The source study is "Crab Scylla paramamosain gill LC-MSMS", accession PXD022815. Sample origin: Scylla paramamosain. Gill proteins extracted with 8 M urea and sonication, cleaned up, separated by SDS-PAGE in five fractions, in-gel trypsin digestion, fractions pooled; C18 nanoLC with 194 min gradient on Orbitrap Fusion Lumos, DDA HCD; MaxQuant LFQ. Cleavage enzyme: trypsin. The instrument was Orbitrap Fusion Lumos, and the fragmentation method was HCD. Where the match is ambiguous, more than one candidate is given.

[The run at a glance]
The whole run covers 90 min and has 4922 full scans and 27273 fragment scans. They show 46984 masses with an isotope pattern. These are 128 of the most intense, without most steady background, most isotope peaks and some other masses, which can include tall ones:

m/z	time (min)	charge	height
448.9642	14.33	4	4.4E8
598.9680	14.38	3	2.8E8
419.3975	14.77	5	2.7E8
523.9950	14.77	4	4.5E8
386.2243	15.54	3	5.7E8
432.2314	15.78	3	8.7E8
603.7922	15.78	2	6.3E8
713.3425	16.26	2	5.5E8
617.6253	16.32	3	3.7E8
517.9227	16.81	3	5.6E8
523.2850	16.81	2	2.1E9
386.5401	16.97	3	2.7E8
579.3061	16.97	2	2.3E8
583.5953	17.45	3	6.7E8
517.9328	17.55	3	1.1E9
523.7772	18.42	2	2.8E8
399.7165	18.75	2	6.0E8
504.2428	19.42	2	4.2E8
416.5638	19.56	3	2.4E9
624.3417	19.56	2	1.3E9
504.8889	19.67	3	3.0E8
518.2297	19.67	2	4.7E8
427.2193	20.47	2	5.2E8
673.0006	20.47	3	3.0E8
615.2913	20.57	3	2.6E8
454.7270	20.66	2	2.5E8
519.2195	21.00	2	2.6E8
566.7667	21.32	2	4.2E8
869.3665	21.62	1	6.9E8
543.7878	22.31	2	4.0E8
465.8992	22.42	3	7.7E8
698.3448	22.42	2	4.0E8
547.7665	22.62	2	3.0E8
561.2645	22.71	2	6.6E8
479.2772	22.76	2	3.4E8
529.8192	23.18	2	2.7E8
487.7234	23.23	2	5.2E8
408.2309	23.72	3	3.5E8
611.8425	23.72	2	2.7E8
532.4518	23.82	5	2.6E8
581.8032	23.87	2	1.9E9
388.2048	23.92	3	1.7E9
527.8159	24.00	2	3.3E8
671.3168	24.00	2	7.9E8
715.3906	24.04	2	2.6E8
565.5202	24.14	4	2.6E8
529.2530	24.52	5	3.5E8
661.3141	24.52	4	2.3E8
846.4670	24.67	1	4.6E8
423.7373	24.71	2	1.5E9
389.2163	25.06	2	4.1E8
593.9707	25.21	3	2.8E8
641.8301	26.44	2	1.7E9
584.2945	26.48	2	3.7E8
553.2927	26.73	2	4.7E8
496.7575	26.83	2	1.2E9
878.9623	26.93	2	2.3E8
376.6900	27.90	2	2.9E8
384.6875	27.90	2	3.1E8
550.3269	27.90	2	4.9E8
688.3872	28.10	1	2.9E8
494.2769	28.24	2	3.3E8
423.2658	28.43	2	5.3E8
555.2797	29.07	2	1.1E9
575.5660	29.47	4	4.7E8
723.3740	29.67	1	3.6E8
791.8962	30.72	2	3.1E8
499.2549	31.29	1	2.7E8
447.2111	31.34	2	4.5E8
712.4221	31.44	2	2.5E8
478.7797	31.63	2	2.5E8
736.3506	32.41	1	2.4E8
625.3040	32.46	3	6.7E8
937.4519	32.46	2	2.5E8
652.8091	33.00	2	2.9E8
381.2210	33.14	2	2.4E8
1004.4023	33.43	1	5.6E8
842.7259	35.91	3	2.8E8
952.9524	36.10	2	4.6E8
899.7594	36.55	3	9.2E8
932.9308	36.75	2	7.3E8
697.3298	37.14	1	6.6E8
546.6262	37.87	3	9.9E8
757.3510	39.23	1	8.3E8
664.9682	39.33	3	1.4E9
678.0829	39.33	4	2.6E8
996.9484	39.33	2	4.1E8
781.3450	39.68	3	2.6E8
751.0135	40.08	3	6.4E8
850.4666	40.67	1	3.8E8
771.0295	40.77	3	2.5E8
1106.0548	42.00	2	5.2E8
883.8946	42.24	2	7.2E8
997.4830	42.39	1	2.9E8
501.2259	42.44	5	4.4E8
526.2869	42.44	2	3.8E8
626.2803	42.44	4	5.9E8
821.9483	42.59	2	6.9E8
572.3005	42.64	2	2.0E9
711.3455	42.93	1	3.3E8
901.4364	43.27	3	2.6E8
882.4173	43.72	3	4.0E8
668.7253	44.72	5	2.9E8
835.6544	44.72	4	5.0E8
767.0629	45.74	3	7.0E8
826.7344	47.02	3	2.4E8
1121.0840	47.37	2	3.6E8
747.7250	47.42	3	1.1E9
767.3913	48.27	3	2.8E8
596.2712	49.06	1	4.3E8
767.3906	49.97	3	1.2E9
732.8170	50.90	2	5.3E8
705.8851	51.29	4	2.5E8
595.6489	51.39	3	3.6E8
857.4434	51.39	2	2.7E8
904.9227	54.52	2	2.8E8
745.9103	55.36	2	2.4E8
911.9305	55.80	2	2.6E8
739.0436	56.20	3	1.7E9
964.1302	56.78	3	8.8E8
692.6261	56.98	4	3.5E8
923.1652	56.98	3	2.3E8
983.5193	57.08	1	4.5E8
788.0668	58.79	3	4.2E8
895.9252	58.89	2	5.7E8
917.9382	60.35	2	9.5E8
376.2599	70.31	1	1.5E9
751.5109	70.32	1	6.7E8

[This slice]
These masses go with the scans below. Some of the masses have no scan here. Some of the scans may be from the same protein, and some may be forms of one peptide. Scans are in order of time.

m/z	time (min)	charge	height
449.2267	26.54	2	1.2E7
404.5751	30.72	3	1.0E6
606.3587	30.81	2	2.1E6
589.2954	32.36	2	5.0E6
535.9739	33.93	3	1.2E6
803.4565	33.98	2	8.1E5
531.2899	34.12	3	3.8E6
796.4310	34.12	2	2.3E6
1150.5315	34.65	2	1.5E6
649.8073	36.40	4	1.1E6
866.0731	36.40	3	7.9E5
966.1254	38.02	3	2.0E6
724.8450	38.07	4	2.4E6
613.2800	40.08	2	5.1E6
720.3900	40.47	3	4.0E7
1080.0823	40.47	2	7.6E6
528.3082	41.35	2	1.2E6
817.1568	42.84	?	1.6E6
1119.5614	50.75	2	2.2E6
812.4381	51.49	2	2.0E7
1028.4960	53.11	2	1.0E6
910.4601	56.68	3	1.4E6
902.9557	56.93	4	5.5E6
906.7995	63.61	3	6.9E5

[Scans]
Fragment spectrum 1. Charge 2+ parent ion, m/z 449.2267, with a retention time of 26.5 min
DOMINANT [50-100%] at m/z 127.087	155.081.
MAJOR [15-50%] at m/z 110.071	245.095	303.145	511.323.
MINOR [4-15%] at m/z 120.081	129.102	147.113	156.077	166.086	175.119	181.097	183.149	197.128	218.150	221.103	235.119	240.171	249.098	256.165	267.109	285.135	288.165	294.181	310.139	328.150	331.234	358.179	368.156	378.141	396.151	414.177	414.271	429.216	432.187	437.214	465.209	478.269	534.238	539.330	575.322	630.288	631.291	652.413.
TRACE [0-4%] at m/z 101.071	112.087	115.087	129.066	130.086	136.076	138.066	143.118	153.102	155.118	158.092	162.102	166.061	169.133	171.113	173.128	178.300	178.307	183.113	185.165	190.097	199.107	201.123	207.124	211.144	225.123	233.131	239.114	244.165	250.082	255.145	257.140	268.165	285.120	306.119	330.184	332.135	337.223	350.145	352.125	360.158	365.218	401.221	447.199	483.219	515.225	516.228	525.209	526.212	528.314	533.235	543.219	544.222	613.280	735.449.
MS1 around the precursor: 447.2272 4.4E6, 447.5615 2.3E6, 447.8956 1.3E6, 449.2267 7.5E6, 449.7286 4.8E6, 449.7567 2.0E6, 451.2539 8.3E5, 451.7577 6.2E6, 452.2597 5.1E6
Rank 1: GPIPTEHF
ID confidence: 98%
Not ruled out: none found
Protein: ATP synthase subunit beta (O3P69_008867, A0AAW0TPS3)
Fragment matches: 110.07 [imm H] | 120.08 [imm F] | 127.09 [a(2)] | 155.08 [b(2)] | 166.09 [y(1)] | 171.11 [internal-PT-CO] | 181.10 [internal-PT-H2O] | 183.15 [internal-PI-CO] | 199.11 [internal-PT] | 211.14 [internal-PI] | 239.11 [internal-EH-CO] | 240.17 [a(3)] | 249.10 [internal-EH-H2O] | 267.11 [internal-EH] | 268.17 [b(3)] | 285.14 [y(2)-H2O] | 303.15 [y(2)] | 310.14 [internal-PTE-H2O] | 328.15 [internal-PTE] | 337.22 [a(4)] | 350.15 [internal-TEH-H2O] | 365.22 [b(4)] | 368.16 [internal-TEH] | 414.18 [y(3)-H2O] | 432.19 [y(3)] | 465.21 [internal-PTEH] | 515.23 [y(4)-H2O] | 533.24 [y(4)] | 630.29 [y(5)]

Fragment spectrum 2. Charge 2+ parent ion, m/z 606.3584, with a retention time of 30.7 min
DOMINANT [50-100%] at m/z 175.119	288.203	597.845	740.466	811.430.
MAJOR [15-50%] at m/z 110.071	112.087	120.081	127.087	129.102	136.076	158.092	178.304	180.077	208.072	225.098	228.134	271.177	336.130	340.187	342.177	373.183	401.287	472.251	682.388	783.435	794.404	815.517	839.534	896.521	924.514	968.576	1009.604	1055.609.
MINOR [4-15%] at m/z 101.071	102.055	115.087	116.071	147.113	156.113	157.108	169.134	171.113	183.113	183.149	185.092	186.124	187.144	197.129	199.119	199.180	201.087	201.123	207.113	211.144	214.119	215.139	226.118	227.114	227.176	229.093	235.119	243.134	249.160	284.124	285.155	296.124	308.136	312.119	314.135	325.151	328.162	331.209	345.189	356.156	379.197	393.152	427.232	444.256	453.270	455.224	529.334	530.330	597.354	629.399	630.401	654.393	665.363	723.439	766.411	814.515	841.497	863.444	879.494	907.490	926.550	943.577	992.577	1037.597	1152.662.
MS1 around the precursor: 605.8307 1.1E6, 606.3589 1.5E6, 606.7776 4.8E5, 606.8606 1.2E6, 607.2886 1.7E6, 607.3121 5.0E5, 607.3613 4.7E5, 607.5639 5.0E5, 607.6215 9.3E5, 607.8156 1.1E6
Rank 1: RSEVPLELIR
ID confidence: 99%
Not ruled out: none found
Protein: P97 cofactor p47 (O3P69_011460, A0AAW0T7K4)
Fragment matches: 102.06 [imm E] | 112.09 [imm R-NH3] | 157.11 [y(1)-H2O] | 158.09 [y(1)-NH3] | 169.13 [internal-VP-CO] | 175.12 [y(1)] | 183.15 [internal-PL-CO] | 197.13 [internal-VP] | 199.18 [internal-LI-CO] | 211.14 [internal-PL] | 215.14 [internal-LE-CO] | 227.11 [b(2)-NH3] | 227.18 [internal-LI] | 243.13 [internal-LE] | 271.18 [y(2)-NH3] | 285.16 [b(5)(2+)] | 288.20 [y(2)] | 340.19 [internal-PLE] | 345.19 [a(3)] | 356.16 [b(3)-NH3] | 373.18 [b(3)] | 401.29 [y(3)] | 444.26 [a(4)] | 453.27 [internal-PLEL] | 455.22 [b(4)-NH3] | 472.25 [b(4)] | 530.33 [y(4)] | 597.35 [precursor-H2O(2+)] | 597.85 [precursor-NH3(2+)] | 654.39 [a(6)] | 665.36 [b(6)-NH3] | 682.39 [b(6)] | 723.44 [y(6)-NH3] | 740.47 [y(6)] | 783.44 [a(7)] | 794.40 [b(7)-NH3] | 811.43 [b(7)] | 839.53 [y(7)] | 896.52 [a(8)] | 907.49 [b(8)-NH3] | 924.51 [b(8)] | 968.58 [y(8)] | 1009.60 [a(9)] | 1037.60 [b(9)] | 1055.61 [y(9)]

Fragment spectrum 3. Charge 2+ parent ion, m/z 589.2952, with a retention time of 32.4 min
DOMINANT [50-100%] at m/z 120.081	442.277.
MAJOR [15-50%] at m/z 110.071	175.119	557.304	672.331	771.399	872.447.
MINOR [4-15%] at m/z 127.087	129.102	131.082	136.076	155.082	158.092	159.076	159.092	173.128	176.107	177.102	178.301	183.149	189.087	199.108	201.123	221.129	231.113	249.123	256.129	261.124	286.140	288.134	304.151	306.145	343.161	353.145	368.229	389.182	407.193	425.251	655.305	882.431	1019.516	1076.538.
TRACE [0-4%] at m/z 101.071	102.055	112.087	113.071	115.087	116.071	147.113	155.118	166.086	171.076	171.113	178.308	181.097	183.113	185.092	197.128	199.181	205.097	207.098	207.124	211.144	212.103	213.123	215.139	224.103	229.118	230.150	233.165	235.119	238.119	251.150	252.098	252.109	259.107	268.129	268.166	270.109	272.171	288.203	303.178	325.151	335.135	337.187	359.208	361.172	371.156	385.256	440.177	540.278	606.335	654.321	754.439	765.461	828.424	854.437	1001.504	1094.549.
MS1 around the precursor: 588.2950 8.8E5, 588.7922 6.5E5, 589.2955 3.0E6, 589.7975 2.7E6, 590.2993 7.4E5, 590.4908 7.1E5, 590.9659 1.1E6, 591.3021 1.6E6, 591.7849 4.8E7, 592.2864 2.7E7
Rank 1: TGFTVDDGPLR
ID confidence: 99%
Not ruled out: none found
Protein: P97 cofactor p47 (O3P69_011460, A0AAW0T7K4)
Fragment matches: 112.09 [imm R-NH3] | 120.08 [imm F] | 127.09 [internal-GP-CO] | 131.08 [a(2)] | 155.08 [internal-GP] | 158.09 [y(1)-NH3] | 159.08 [b(2)] | 173.13 [internal-TV-CO] | 175.12 [y(1)] | 177.10 [internal-GF-CO] | 183.11 [internal-TV-H2O] | 183.15 [internal-PL-CO] | 201.12 [internal-TV] | 205.10 [internal-GF] | 211.14 [internal-PL] | 221.13 [internal-FT-CO] | 231.11 [internal-FT-H2O] | 249.12 [internal-FT] | 268.17 [internal-GPL] | 270.11 [internal-DGP] | 288.13 [b(3)-H2O] | 288.20 [y(2)] | 306.15 [b(3)] | 368.23 [y(3)-NH3] | 385.26 [y(3)] | 389.18 [b(4)-H2O] | 407.19 [b(4)] | 425.25 [y(4)-NH3] | 442.28 [y(4)] | 540.28 [y(5)-NH3] | 557.30 [y(5)] | 654.32 [y(6)-H2O] | 655.31 [y(6)-NH3] | 672.33 [y(6)] | 771.40 [y(7)] | 854.44 [y(8)-H2O] | 872.45 [y(8)] | 1001.50 [y(9)-H2O] | 1019.52 [y(9)] | 1076.54 [y(10)]

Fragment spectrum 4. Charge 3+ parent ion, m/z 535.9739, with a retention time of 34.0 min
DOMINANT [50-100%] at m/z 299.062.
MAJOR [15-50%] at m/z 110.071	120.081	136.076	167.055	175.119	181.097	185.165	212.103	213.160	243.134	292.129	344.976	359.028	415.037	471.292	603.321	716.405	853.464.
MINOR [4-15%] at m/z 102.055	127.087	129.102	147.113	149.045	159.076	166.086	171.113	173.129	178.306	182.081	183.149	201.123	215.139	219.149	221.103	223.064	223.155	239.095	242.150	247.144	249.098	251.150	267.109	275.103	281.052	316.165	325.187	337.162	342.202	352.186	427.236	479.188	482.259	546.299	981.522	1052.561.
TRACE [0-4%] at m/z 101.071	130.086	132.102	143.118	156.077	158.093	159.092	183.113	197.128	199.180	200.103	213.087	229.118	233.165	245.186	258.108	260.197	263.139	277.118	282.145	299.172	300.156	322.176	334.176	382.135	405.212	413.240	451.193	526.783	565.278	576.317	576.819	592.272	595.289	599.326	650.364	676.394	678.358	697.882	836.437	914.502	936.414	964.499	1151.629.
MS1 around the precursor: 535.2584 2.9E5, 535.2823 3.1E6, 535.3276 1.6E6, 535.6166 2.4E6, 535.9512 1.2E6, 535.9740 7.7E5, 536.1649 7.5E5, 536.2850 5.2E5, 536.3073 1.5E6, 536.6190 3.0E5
Rank 1: LVLEVAQHLGGNTVR
ID confidence: 99%
Not ruled out: none found
Protein: a variant or close relative of ATP synthase subunit beta (O3P69_008867, A0AAW0TPS3)
Fragment matches: 101.07 [imm Q] | 102.06 [imm E] | 110.07 [imm H] | 158.09 [y(1)-NH3] | 175.12 [y(1)] | 185.17 [a(2)] | 213.16 [b(2)] | 282.15 [internal-EVA-H2O] | 299.17 [internal-VAQ] | 300.16 [internal-EVA] | 337.16 [internal-AQH] | 342.20 [internal-VLE] | 413.24 [internal-LEVA] | 427.24 [y(8)(2+)] | 482.26 [y(9)-H2O(2+)] | 526.78 [y(10)(2+)] | 546.30 [y(5)] | 576.32 [y(11)(2+)] | 576.82 [y(11)(2+) M+1] | 603.32 [y(6)] | 716.41 [y(7)] | 836.44 [y(8)-NH3] | 853.46 [y(8)] | 964.50 [y(9)-NH3] | 981.52 [y(9)] | 1052.56 [y(10)] | 1151.63 [y(11)]

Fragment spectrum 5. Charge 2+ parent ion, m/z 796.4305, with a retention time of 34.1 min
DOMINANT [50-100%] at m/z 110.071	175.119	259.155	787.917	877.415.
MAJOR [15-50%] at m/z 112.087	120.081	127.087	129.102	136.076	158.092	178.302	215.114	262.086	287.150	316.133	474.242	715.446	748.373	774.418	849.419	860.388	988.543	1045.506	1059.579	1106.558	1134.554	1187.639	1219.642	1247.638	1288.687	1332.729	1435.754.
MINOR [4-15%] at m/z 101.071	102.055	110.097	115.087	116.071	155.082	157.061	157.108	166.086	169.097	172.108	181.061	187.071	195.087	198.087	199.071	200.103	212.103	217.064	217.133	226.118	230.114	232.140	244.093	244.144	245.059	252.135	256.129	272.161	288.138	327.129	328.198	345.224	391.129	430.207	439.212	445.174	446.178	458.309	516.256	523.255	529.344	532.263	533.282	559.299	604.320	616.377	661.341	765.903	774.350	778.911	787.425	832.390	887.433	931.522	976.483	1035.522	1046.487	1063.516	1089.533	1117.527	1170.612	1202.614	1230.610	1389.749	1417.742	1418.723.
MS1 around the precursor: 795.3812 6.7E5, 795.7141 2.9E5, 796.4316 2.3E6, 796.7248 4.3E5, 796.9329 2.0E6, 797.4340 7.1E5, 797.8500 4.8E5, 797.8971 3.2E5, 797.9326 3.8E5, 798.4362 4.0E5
Rank 1: RFTQAGSEVSALLGR
ID confidence: 99%
Not ruled out: none found
Protein: ATP synthase subunit beta (O3P69_008867, A0AAW0TPS3)
Fragment matches: 101.07 [imm Q] | 102.06 [imm E] | 112.09 [imm R-NH3] | 120.08 [imm F] | 157.11 [y(1)-H2O] | 158.09 [y(1)-NH3] | 172.11 [internal-QA-CO] | 175.12 [y(1)] | 200.10 [internal-QA] | 212.10 [internal-TQ-H2O] | 215.11 [y(2)-NH3] | 230.11 [internal-TQ] | 232.14 [y(2)] | 272.16 [internal-SAL] | 287.15 [b(2)-NH3] | 328.20 [y(3)-NH3] | 345.22 [y(3)] | 430.21 [b(8)-H2O(2+)] | 439.21 [b(8)(2+)] | 458.31 [y(4)] | 516.26 [b(4)-NH3] | 523.26 [b(10)-H2O(2+)] | 529.34 [y(5)] | 532.26 [b(10)(2+)] | 533.28 [b(4)] | 604.32 [b(5)] | 616.38 [y(6)] | 661.34 [b(6)] | 715.45 [y(7)] | 748.37 [b(7)] | 787.43 [precursor-H2O(2+)] | 787.92 [precursor-NH3(2+)] | 849.42 [a(8)] | 860.39 [b(8)-NH3] | 877.42 [b(8)] | 931.52 [y(9)] | 976.48 [b(9)] | 988.54 [y(10)] | 1035.52 [a(10)] | 1045.51 [b(10)-H2O] | 1046.49 [b(10)-NH3] | 1059.58 [y(11)] | 1063.52 [b(10)] | 1106.56 [a(11)] | 1117.53 [b(11)-NH3] | 1134.55 [b(11)] | 1170.61 [y(12)-NH3] | 1187.64 [y(12)] | 1219.64 [a(12)] | 1230.61 [b(12)-NH3] | 1247.64 [b(12)] | 1288.69 [y(13)] | 1389.75 [a(14)] | 1417.74 [b(14)] | 1418.72 [y(14)-NH3] | 1435.75 [y(14)]

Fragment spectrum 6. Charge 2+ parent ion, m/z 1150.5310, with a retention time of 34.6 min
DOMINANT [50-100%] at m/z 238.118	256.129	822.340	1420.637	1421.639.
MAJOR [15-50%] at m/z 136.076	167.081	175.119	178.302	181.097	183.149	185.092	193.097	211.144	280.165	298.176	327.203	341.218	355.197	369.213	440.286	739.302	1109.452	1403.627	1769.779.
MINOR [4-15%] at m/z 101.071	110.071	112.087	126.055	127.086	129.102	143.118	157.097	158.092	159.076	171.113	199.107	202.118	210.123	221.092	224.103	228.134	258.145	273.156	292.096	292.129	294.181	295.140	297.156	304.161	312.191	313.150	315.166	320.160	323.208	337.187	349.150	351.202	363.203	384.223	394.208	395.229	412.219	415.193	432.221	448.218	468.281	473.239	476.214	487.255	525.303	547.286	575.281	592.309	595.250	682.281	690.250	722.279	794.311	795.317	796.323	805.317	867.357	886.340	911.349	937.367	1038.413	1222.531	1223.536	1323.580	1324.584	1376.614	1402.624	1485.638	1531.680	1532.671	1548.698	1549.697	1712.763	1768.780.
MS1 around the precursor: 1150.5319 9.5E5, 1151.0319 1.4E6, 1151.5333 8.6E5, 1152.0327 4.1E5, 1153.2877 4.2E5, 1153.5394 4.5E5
Rank 1: IPSAVGYQPTLATDM[Oxidation]GSM[Dioxidation]QER
ID confidence: 90%
Not ruled out: none found
Protein: ATP synthase subunit beta (O3P69_008867, A0AAW0TPS3)
Fragment matches: 101.07 [imm Q] | 112.09 [imm R-NH3] | 136.08 [imm Y] | 158.09 [y(1)-NH3] | 175.12 [y(1)] | 183.15 [a(2)] | 211.14 [b(2)] | 280.17 [b(3)-H2O] | 298.18 [b(3)] | 304.16 [y(2)] | 341.22 [a(4)] | 351.20 [b(4)-H2O] | 369.21 [b(4)] | 415.19 [y(3)-NH3] | 432.22 [y(3)] | 440.29 [a(5)] | 468.28 [b(5)] | 525.30 [b(6)] | 595.25 [y(4)] | 682.28 [y(5)] | 722.28 [y(6)-NH3] | 739.30 [y(6)] | 822.34 [y(7)-CH4SO] | 886.34 [y(7)] | 937.37 [y(8)-CH4SO] | 1038.41 [y(9)-CH4SO] | 1109.45 [y(10)-CH4SO] | 1222.53 [y(11)-CH4SO] | 1223.54 [y(11)-CH4SO M+1] | 1323.58 [y(12)-CH4SO] | 1324.58 [y(12)-CH4SO M+1] | 1420.64 [y(13)-CH4SO] | 1421.64 [y(13)-CH4SO M+1] | 1548.70 [y(14)-CH4SO] | 1549.70 [y(14)-CH4SO M+1] | 1768.78 [y(16)-CH4SO] | 1769.78 [y(16)-CH4SO M+1]

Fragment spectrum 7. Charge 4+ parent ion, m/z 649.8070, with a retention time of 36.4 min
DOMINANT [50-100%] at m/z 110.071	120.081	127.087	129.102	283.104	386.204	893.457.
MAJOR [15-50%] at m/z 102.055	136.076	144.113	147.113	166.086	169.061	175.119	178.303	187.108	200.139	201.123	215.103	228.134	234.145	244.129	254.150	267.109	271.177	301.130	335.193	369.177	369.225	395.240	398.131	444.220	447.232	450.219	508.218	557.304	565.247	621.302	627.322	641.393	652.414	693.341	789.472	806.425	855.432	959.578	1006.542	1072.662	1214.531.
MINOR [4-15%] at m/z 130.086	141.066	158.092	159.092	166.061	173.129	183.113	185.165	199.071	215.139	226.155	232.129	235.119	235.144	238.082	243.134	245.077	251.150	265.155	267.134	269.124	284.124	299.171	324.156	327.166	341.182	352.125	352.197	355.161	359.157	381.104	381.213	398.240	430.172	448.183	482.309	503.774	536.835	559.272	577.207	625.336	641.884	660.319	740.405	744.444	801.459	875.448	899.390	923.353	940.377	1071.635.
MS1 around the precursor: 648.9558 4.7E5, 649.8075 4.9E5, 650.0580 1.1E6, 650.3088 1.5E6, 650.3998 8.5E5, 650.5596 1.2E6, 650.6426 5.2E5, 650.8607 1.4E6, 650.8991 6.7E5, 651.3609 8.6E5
Rank 1: EGNDLYHEM[Oxidation]IESGVISLKDDTSK
ID confidence: 90%
Not ruled out: none found
Protein: ATP synthase subunit beta (O3P69_008867, A0AAW0TPS3)
Fragment matches: 102.06 [a(1)] | 110.07 [imm H] | 129.10 [y(1)-H2O] | 130.09 [y(1)-NH3] | 136.08 [imm Y] | 147.11 [y(1)] | 169.06 [b(2)-H2O] | 234.15 [y(2)] | 244.13 [internal-SGV] | 283.10 [b(3)-H2O] | 335.19 [y(3)] | 359.16 [internal-KDD] | 398.13 [b(4)-H2O] | 430.17 [internal-YHE] | 447.23 [y(8)(2+)] | 450.22 [y(4)] | 503.77 [y(9)(2+)] | 565.25 [y(5)] | 577.21 [internal-YHEM[Oxidation]] | 625.34 [y(12)(2+)] | 693.34 [y(6)] | 806.43 [y(7)] | 875.45 [y(8)-H2O] | 893.46 [y(8)] | 940.38 [b(8)-H2O] | 1006.54 [y(9)]

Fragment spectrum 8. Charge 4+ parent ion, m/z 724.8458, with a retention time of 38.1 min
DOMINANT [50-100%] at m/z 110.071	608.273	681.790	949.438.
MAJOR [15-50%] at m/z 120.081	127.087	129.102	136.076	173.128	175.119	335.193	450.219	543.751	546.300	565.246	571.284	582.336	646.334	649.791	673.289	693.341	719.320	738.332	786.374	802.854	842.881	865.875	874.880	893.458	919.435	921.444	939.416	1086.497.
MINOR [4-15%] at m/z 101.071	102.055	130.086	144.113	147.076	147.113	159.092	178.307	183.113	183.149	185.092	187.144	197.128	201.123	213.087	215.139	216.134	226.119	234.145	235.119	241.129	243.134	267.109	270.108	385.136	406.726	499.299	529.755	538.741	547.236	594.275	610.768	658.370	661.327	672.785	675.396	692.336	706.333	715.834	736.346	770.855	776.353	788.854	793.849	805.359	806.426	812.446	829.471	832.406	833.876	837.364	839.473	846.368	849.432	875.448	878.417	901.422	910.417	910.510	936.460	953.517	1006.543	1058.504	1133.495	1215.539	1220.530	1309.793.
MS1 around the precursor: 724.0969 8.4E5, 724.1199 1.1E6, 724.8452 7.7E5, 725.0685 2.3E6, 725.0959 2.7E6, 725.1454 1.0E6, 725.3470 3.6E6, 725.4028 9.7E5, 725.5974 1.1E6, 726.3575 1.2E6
Against scan 7, the neutral mass is about 300.16 Da heavier. The peaks in common include that scan's y(1), y(2), y(3), y(4) and y(5).
Rank 1: TREGNDLYHEM[Oxidation]IESGVISLK[Carbamyl]DDTSK
ID confidence: 85%
Not ruled out: none found
Protein: ATP synthase subunit beta (O3P69_008867, A0AAW0TPS3)
Fragment matches: 102.06 [imm E] | 110.07 [imm H] | 129.10 [y(1)-H2O] | 130.09 [y(1)-NH3] | 136.08 [imm Y] | 147.11 [y(1)] | 173.13 [internal-IS-CO] | 183.11 [internal-IS-H2O] | 201.12 [internal-IS] | 215.14 [internal-IE-CO] | 216.13 [y(2)-H2O] | 234.15 [y(2)] | 241.13 [b(2)-NH3] | 243.13 [internal-IE] | 267.11 [internal-HE] | 335.19 [y(3)] | 450.22 [y(4)] | 543.75 [b(9)(2+)] | 547.24 [y(5)-H2O] | 565.25 [y(5)] | 608.27 [b(10)(2+)] | 672.79 [b(11)-H2O(2+)] | 673.29 [b(6)] | 681.79 [b(11)(2+)] | 719.32 [y(6)-NH3] | 736.35 [y(6)] | 738.33 [b(12)(2+)] | 786.37 [b(7)] | 793.85 [b(13)-H2O(2+)] | 802.85 [b(13)(2+)] | 832.41 [y(7)-NH3] | 837.36 [b(14)-H2O(2+)] | 846.37 [b(14)(2+)] | 849.43 [y(7)] | 865.88 [b(15)-H2O(2+)] | 874.88 [b(15)(2+)] | 919.44 [y(8)-NH3] | 921.44 [a(8)] | 936.46 [y(8)] | 949.44 [b(8)] | 1058.50 [a(9)] | 1086.50 [b(9)] | 1215.54 [b(10)]

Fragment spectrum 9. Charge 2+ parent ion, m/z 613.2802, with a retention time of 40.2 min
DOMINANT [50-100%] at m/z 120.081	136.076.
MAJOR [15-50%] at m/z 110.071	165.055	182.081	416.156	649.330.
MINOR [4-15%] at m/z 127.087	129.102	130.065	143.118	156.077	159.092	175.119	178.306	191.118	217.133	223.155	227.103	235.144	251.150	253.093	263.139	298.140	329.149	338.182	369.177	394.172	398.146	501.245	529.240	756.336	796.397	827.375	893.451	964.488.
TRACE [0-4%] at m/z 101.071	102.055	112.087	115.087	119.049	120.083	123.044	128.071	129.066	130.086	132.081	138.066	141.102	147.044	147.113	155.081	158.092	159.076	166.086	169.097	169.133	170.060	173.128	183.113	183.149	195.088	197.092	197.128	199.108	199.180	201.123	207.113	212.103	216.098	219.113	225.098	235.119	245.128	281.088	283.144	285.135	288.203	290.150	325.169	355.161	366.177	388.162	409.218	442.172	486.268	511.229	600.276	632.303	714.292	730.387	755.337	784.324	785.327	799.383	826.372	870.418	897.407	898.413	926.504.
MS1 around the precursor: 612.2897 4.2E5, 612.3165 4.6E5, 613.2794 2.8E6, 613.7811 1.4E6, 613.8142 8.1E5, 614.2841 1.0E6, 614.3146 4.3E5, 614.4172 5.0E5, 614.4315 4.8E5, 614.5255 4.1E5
Rank 1: YDHLPEAAFY
ID confidence: 99%
Not ruled out: none found
Protein: ATP synthase subunit beta (O3P69_008867, A0AAW0TPS3)
Fragment matches: 102.06 [imm E] | 110.07 [imm H] | 120.08 [imm F] | 136.08 [imm Y] | 182.08 [y(1)] | 191.12 [internal-AF-CO] | 199.11 [internal-PE-CO] | 219.11 [internal-AF] | 223.16 [internal-HL-CO] | 225.10 [internal-DH-CO] | 227.10 [internal-PE] | 251.15 [internal-HL] | 253.09 [internal-DH] | 290.15 [internal-AAF] | 298.14 [internal-PEA] | 329.15 [y(2)] | 366.18 [internal-DHL] | 369.18 [internal-PEAA] | 388.16 [a(3)] | 398.15 [b(3)-H2O] | 416.16 [b(3)] | 501.25 [a(4)] | 511.23 [b(4)-H2O] | 529.24 [b(4)] | 755.34 [b(6)] | 826.37 [b(7)] | 897.41 [b(8)]

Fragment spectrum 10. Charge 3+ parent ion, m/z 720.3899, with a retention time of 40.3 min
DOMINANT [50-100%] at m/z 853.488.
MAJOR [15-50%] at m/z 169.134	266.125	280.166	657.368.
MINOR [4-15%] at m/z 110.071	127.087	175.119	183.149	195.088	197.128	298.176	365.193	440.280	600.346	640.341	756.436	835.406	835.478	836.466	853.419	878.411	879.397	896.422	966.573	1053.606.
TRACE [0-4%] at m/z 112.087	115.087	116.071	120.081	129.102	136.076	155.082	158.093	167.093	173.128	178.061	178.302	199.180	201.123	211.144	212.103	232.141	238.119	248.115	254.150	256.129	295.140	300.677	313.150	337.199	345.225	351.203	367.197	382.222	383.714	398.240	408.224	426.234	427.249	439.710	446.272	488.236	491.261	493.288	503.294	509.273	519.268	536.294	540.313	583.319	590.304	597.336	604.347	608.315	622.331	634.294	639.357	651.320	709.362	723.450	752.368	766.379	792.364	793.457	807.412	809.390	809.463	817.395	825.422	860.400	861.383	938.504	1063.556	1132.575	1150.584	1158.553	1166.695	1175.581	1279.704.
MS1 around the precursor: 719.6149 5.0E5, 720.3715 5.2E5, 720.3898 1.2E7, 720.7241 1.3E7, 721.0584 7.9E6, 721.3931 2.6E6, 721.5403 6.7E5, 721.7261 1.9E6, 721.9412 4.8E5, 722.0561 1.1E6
Rank 1: GHAVK[Carbamyl]DTGSPISIPVGPGTLGR
ID confidence: 90%
Not ruled out: none found
Protein: ATP synthase subunit beta (O3P69_008867, A0AAW0TPS3)
Fragment matches: 110.07 [imm H] | 112.09 [imm R-NH3] | 127.09 [internal-GP-CO] | 155.08 [internal-GP] | 158.09 [y(1)-NH3] | 167.09 [a(2)] | 169.13 [internal-PV-CO] | 173.13 [internal-IS-CO] | 175.12 [y(1)] | 183.15 [internal-PI-CO] | 195.09 [b(2)] | 197.13 [internal-PV] | 201.12 [internal-IS] | 211.14 [internal-PI] | 212.10 [internal-GPG] | 232.14 [y(2)] | 238.12 [internal-PGT-H2O] | 248.12 [b(3)-H2O] | 254.15 [internal-PVG] | 256.13 [internal-PGT] | 266.13 [b(3)] | 280.17 [internal-SPI-H2O] | 298.18 [internal-SPI] | 300.68 [y(6)(2+)] | 313.15 [internal-GPGT] | 337.20 [a(4)] | 345.23 [y(3)] | 351.20 [internal-PVGP] | 365.19 [b(4)] | 408.22 [internal-PVGPG] | 426.23 [internal-PGTLG] | 427.25 [y(9)(2+)] | 439.71 [b(9)-H2O(2+)] | 446.27 [y(4)] | 488.24 [b(10)-H2O(2+)] | 503.29 [y(5)] | 509.27 [internal-PVGPGT] | 519.27 [b(5)-NH3] | 536.29 [b(5)] | 583.32 [y(6)-NH3] | 600.35 [y(6)] | 634.29 [b(6)-NH3] | 639.36 [y(7)-H2O] | 640.34 [y(7)-NH3] | 651.32 [b(6)] | 657.37 [y(7)] | 752.37 [b(7)] | 756.44 [y(8)] | 792.36 [b(8)-NH3] | 809.39 [b(8)] | 835.48 [y(9)-H2O] | 836.47 [y(9)-NH3] | 853.49 [y(9)] | 878.41 [b(9)-H2O] | 879.40 [b(9)-NH3] | 896.42 [b(9)] | 966.57 [y(10)] | 1053.61 [y(11)] | 1166.70 [y(12)] | 1175.58 [b(12)-H2O]

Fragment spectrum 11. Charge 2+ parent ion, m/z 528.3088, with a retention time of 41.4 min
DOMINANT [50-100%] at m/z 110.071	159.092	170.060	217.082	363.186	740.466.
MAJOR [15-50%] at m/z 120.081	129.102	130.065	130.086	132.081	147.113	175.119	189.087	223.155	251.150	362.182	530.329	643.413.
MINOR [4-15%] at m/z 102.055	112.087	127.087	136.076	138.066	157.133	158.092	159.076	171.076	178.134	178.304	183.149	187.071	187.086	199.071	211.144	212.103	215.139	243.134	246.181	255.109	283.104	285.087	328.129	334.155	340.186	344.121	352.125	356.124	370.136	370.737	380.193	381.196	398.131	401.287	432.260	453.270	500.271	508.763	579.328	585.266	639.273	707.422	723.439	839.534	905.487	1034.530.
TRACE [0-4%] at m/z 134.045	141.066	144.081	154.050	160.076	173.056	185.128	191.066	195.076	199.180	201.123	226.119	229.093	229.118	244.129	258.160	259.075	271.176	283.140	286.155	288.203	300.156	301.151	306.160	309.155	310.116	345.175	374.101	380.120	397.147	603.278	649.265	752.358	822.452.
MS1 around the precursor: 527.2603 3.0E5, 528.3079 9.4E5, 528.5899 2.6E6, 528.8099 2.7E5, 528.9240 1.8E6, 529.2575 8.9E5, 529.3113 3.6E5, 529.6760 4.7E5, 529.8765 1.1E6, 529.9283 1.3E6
Compared with scan 2, the neutral mass is about 156.10 Da lighter. Shared peaks include scan 2's y(1), y(2), y(3), y(4), y(6) and y(7). Shifted by that mass: that scan's b(3) to 217.08 (b(2) here).
Rank 1: SEVPLELIR
ID confidence: 99%
Not ruled out: none found
Protein: P97 cofactor p47 (O3P69_011460, A0AAW0T7K4)
Fragment matches: 102.06 [imm E] | 112.09 [imm R-NH3] | 158.09 [y(1)-NH3] | 175.12 [y(1)] | 189.09 [a(2)] | 199.07 [b(2)-H2O] | 217.08 [b(2)] | 271.18 [y(2)-NH3] | 288.20 [y(2)] | 340.19 [internal-PLE] | 370.74 [y(6)(2+)] | 401.29 [y(3)] | 453.27 [internal-PLEL] | 530.33 [y(4)] | 643.41 [y(5)] | 723.44 [y(6)-NH3] | 740.47 [y(6)] | 839.53 [y(7)]

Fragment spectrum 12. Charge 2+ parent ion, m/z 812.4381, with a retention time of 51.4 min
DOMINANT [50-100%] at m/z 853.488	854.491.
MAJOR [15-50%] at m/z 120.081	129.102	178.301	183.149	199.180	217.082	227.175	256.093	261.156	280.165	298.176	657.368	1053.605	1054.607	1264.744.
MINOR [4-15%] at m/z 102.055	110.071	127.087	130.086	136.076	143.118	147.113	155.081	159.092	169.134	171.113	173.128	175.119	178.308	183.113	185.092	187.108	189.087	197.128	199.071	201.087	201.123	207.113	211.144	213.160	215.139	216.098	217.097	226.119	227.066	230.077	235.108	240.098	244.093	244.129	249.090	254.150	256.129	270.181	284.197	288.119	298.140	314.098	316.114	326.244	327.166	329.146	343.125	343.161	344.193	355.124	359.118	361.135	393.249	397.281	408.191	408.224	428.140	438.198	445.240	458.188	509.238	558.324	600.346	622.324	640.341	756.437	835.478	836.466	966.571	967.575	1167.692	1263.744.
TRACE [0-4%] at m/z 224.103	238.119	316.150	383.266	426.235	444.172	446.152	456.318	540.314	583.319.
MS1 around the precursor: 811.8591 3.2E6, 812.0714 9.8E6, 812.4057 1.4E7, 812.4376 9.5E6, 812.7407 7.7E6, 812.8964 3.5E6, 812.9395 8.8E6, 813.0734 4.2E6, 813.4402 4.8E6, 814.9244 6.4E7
Relative to scan 10, the neutral mass is about 535.29 Da lighter. The peaks in common include that scan's y(1), y(6), y(7), y(8), y(9), y(10) and y(11). Moved by the same mass: that scan's b(7) to 217.08 (b(2) here), b(9) to 361.14 (b(4) here).
Rank 1: DTGSPISIPVGPGTLGR
ID confidence: 99%
Not ruled out: none found
Protein: ATP synthase subunit beta (O3P69_008867, A0AAW0TPS3)
Fragment matches: 175.12 [y(1)] | 189.09 [a(2)] | 199.07 [b(2)-H2O] | 217.08 [b(2)] | 238.12 [internal-PGT-H2O] | 254.15 [internal-PVG] | 256.09 [b(3)-H2O] | 256.13 [internal-PGT] | 280.17 [internal-SPI-H2O] | 298.18 [internal-SPI] | 343.13 [b(4)-H2O] | 343.16 [internal-TGSP] | 361.14 [b(4)] | 408.22 [internal-PVGPG] | 426.24 [internal-PGTLG] | 458.19 [b(5)] | 583.32 [y(6)-NH3] | 600.35 [y(6)] | 640.34 [y(7)-NH3] | 657.37 [y(7)] | 756.44 [y(8)] | 835.48 [y(9)-H2O] | 836.47 [y(9)-NH3] | 853.49 [y(9)] | 854.49 [y(9) M+1] | 966.57 [y(10)] | 1053.61 [y(11)] | 1263.74 [y(13)]

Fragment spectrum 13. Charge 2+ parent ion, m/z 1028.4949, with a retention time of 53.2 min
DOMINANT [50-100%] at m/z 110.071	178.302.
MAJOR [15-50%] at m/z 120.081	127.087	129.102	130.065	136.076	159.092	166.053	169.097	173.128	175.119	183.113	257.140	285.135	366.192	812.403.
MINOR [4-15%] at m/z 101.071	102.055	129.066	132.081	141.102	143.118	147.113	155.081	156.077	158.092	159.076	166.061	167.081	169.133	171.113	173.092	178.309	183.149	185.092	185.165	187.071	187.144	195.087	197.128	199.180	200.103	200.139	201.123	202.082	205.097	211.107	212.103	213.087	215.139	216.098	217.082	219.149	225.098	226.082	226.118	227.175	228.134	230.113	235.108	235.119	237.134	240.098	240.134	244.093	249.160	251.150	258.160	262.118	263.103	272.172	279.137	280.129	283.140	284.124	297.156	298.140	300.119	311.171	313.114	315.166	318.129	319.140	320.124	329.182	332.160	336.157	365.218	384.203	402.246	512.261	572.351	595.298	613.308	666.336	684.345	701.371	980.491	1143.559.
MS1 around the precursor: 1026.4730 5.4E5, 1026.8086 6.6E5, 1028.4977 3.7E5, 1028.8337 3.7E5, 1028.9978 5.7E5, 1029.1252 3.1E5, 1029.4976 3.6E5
Rank 1: HFVQTAQPAYITTDFGLM[Oxidation]
ID confidence: 99%
Not ruled out: none found
Protein: P97 cofactor p47 (O3P69_011460, A0AAW0T7K4)
Fragment matches: 101.07 [imm Q] | 102.06 [y(1)-CH4SO] | 110.07 [imm H] | 120.08 [imm F] | 136.08 [imm Y] | 166.05 [y(1)] | 215.14 [y(2)-CH4SO] | 257.14 [a(2)] | 279.14 [y(2)] | 285.14 [b(2)] | 297.16 [internal-AQP] | 300.12 [internal-TTD-H2O] | 311.17 [internal-VQT-H2O] | 318.13 [internal-TTD] | 320.12 [internal-DFG] | 329.18 [internal-VQT] | 332.16 [internal-PAY] | 336.16 [y(3)] | 366.19 [b(3)-H2O] | 384.20 [b(3)] | 512.26 [b(4)] | 595.30 [b(5)-H2O] | 613.31 [b(5)] | 666.34 [b(6)-H2O] | 684.35 [b(6)] | 812.40 [b(7)] | 980.49 [b(9)] | 1143.56 [b(10)]

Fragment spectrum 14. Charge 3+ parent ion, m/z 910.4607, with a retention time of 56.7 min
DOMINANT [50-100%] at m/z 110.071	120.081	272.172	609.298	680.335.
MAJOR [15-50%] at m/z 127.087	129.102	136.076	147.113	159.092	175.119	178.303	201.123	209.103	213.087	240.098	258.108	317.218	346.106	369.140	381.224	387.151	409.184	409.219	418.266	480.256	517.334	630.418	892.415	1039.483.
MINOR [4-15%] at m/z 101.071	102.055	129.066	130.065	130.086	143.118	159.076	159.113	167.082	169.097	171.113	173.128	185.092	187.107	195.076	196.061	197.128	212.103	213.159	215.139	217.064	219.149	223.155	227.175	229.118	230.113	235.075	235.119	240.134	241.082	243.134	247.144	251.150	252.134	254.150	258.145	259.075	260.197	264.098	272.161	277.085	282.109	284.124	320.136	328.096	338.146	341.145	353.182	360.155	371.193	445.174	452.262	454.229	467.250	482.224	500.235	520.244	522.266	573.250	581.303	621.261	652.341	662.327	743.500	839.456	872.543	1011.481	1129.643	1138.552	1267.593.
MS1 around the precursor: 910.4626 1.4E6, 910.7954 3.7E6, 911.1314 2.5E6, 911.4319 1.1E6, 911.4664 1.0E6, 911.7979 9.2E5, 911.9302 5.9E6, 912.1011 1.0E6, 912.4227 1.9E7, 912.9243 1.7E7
Rank 1: SAIHAEAPDFVEM[Oxidation]SVEQEILVTGIK
ID confidence: 99%
Not ruled out: none found
Protein: ATP synthase subunit beta (O3P69_008867, A0AAW0TPS3)
Fragment matches: 101.07 [imm Q] | 102.06 [imm E] | 110.07 [imm H] | 120.08 [imm F] | 129.10 [y(1)-H2O] | 130.09 [y(1)-NH3] | 143.12 [internal-GI-CO] | 147.11 [y(1)] | 159.08 [b(2)] | 159.11 [y(3)(2+)] | 169.10 [internal-AP] | 171.11 [internal-GI] | 185.09 [internal-PD-CO] | 187.11 [internal-SV] | 201.12 [y(4)-NH3(2+)] | 209.10 [internal-HA] | 213.09 [internal-PD] | 213.16 [internal-LV] | 215.14 [internal-EI-CO] | 217.06 [internal-M[Oxidation]S-H2O] | 219.15 [internal-FV-CO] | 223.16 [internal-IH-CO] | 227.18 [internal-IL] | 229.12 [internal-VE] | 230.11 [internal-EQ-CO] | 235.08 [internal-M[Oxidation]S] | 240.10 [internal-EQ-H2O] | 240.13 [internal-VTG-H2O] | 243.13 [internal-EI] | 247.14 [internal-FV] | 251.15 [internal-IH] | 254.15 [b(3)-H2O] | 258.11 [internal-EQ] | 258.15 [internal-VTG] | 259.08 [internal-EM[Oxidation]-H2O] | 260.20 [y(2)] | 272.16 [b(3)] | 277.09 [internal-EM[Oxidation]] | 284.12 [internal-APD] | 317.22 [y(3)] | 320.14 [internal-HAE-H2O] | 338.15 [internal-HAE] | 353.18 [internal-QEI-H2O] | 360.16 [internal-PDF] | 369.14 [internal-EQE-H2O] | 371.19 [internal-QEI] | 381.22 [a(4)] | 387.15 [internal-EQE] | 409.18 [internal-HAEA] | 409.22 [b(4)] | 418.27 [y(4)] | 452.26 [a(5)] | 480.26 [b(5)] | 500.24 [internal-EQEI] | 517.33 [y(5)] | 520.24 [b(10)(2+)] | 581.30 [a(6)] | 609.30 [b(6)] | 630.42 [y(6)] | 652.34 [a(7)] | 662.33 [b(7)-H2O] | 680.34 [b(7)] | 743.50 [y(7)] | 872.54 [y(8)] | 892.42 [b(9)] | 1039.48 [b(10)] | 1129.64 [y(10)] | 1138.55 [b(11)] | 1267.59 [b(12)]

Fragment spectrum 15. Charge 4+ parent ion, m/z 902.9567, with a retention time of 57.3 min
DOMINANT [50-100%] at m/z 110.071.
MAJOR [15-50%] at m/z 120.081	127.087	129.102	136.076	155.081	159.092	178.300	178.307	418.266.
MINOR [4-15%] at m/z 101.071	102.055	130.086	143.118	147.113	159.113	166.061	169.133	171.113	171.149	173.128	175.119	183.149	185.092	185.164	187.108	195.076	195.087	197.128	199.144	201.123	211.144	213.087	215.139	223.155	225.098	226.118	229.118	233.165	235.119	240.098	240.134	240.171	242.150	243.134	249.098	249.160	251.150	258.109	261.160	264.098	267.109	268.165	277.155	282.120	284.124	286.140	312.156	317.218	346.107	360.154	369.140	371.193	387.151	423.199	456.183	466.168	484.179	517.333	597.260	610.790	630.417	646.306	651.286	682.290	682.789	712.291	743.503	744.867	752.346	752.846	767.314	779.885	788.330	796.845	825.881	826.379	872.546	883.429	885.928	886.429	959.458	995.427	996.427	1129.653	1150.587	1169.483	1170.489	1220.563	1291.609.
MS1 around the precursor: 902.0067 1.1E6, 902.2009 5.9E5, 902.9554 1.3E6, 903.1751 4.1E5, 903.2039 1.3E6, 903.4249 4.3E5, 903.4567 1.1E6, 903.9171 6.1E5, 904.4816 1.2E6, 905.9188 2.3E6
Rank 1: GPIPTEHFSAIHAEAPDFVEM[Oxidation]SVEQEILVTGIK as its M+1 isotope
ID confidence: 90%
Not ruled out: none found
Protein: ATP synthase subunit beta (O3P69_008867, A0AAW0TPS3)
Fragment matches: 101.07 [imm Q] | 102.06 [imm E] | 110.07 [imm H] | 120.08 [imm F] | 127.09 [a(2)] | 129.10 [y(1)-H2O] | 130.09 [y(1)-NH3] | 147.11 [y(1)] | 155.08 [b(2)] | 159.11 [y(3)(2+)] | 201.12 [y(4)-NH3(2+)] | 240.17 [a(3)] | 268.17 [b(3)] | 284.12 [internal-APD] | 317.22 [y(3)] | 360.15 [internal-PDF] | 369.14 [internal-EQE-H2O] | 371.19 [internal-QEI] | 387.15 [internal-EQE] | 418.27 [y(4)] | 517.33 [y(5)] | 630.42 [y(6)] | 743.50 [y(7)] | 779.89 [b(15)(2+)] | 872.55 [y(8)] | 885.93 [b(17)(2+)] | 886.43 [b(17)(2+) M+1] | 959.46 [b(18)(2+)] | 1129.65 [y(10)] | 1150.59 [b(11)]

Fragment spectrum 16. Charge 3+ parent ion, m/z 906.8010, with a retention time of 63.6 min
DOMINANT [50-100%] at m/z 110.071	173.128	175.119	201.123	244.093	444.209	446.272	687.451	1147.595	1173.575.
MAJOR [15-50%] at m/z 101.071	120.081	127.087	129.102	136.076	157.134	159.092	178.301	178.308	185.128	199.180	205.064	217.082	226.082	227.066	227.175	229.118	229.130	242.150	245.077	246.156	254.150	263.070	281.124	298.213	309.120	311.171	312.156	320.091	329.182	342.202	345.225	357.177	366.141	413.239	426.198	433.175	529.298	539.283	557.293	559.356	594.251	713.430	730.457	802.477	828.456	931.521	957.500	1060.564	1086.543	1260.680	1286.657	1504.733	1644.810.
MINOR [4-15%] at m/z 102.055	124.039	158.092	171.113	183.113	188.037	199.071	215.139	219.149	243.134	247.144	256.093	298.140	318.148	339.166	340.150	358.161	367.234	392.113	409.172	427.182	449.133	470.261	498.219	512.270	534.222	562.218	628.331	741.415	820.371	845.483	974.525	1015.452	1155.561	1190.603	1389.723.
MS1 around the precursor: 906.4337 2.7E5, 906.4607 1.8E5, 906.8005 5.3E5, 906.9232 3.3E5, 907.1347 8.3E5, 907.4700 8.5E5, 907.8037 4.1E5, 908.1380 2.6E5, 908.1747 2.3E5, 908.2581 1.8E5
Rank 1: unknown

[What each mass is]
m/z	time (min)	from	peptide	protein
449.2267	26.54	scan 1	GPIPTEHF	ATP synthase subunit beta (A0AAW0TPS3)
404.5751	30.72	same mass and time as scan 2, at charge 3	RSEVPLELIR	P97 cofactor p47 (A0AAW0T7K4)
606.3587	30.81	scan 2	RSEVPLELIR	P97 cofactor p47 (A0AAW0T7K4)
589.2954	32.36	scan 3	TGFTVDDGPLR	P97 cofactor p47 (A0AAW0T7K4)
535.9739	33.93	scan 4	LVLEVAQHLGGNTVR	a variant or close relative of ATP synthase subunit beta (A0AAW0TPS3)
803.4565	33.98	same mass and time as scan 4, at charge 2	LVLEVAQHLGGNTVR	a variant or close relative of ATP synthase subunit beta (A0AAW0TPS3)
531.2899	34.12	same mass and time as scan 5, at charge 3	RFTQAGSEVSALLGR	ATP synthase subunit beta (A0AAW0TPS3)
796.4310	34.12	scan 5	RFTQAGSEVSALLGR	ATP synthase subunit beta (A0AAW0TPS3)
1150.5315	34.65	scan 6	IPSAVGYQPTLATDM[Oxidation]GSM[Dioxidation]QER	ATP synthase subunit beta (A0AAW0TPS3)
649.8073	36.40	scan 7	EGNDLYHEM[Oxidation]IESGVISLKDDTSK	ATP synthase subunit beta (A0AAW0TPS3)
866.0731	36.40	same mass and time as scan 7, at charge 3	EGNDLYHEM[Oxidation]IESGVISLKDDTSK	ATP synthase subunit beta (A0AAW0TPS3)
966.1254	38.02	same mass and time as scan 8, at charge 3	TREGNDLYHEM[Oxidation]IESGVISLK[Carbamyl]DDTSK	ATP synthase subunit beta (A0AAW0TPS3)
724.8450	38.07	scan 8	TREGNDLYHEM[Oxidation]IESGVISLK[Carbamyl]DDTSK	ATP synthase subunit beta (A0AAW0TPS3)
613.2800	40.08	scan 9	YDHLPEAAFY	ATP synthase subunit beta (A0AAW0TPS3)
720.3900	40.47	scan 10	GHAVK[Carbamyl]DTGSPISIPVGPGTLGR	ATP synthase subunit beta (A0AAW0TPS3)
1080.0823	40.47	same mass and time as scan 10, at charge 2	GHAVK[Carbamyl]DTGSPISIPVGPGTLGR	ATP synthase subunit beta (A0AAW0TPS3)
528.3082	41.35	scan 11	SEVPLELIR	P97 cofactor p47 (A0AAW0T7K4)
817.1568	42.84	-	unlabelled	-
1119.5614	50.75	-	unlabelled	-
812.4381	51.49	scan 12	DTGSPISIPVGPGTLGR	ATP synthase subunit beta (A0AAW0TPS3)
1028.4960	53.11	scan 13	HFVQTAQPAYITTDFGLM[Oxidation]	P97 cofactor p47 (A0AAW0T7K4)
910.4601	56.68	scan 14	SAIHAEAPDFVEM[Oxidation]SVEQEILVTGIK	ATP synthase subunit beta (A0AAW0TPS3)
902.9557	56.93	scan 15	GPIPTEHFSAIHAEAPDFVEM[Oxidation]SVEQEILVTGIK as its M+1 isotope	ATP synthase subunit beta (A0AAW0TPS3)
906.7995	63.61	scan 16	unlabelled	-

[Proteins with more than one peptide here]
- Scans 1, 4, 5, 6, 7, 8, 9, 10, 12, 14 and 15: 11 peptides of ATP synthase subunit beta (O3P69_008867, A0AAW0TPS3) or of its close relatives.
- Scans 2, 3, 11 and 13: 4 peptides of P97 cofactor p47 (O3P69_011460, A0AAW0T7K4). These scans cover residues 195-205, 221-230 and 342-359 of its 389 residues.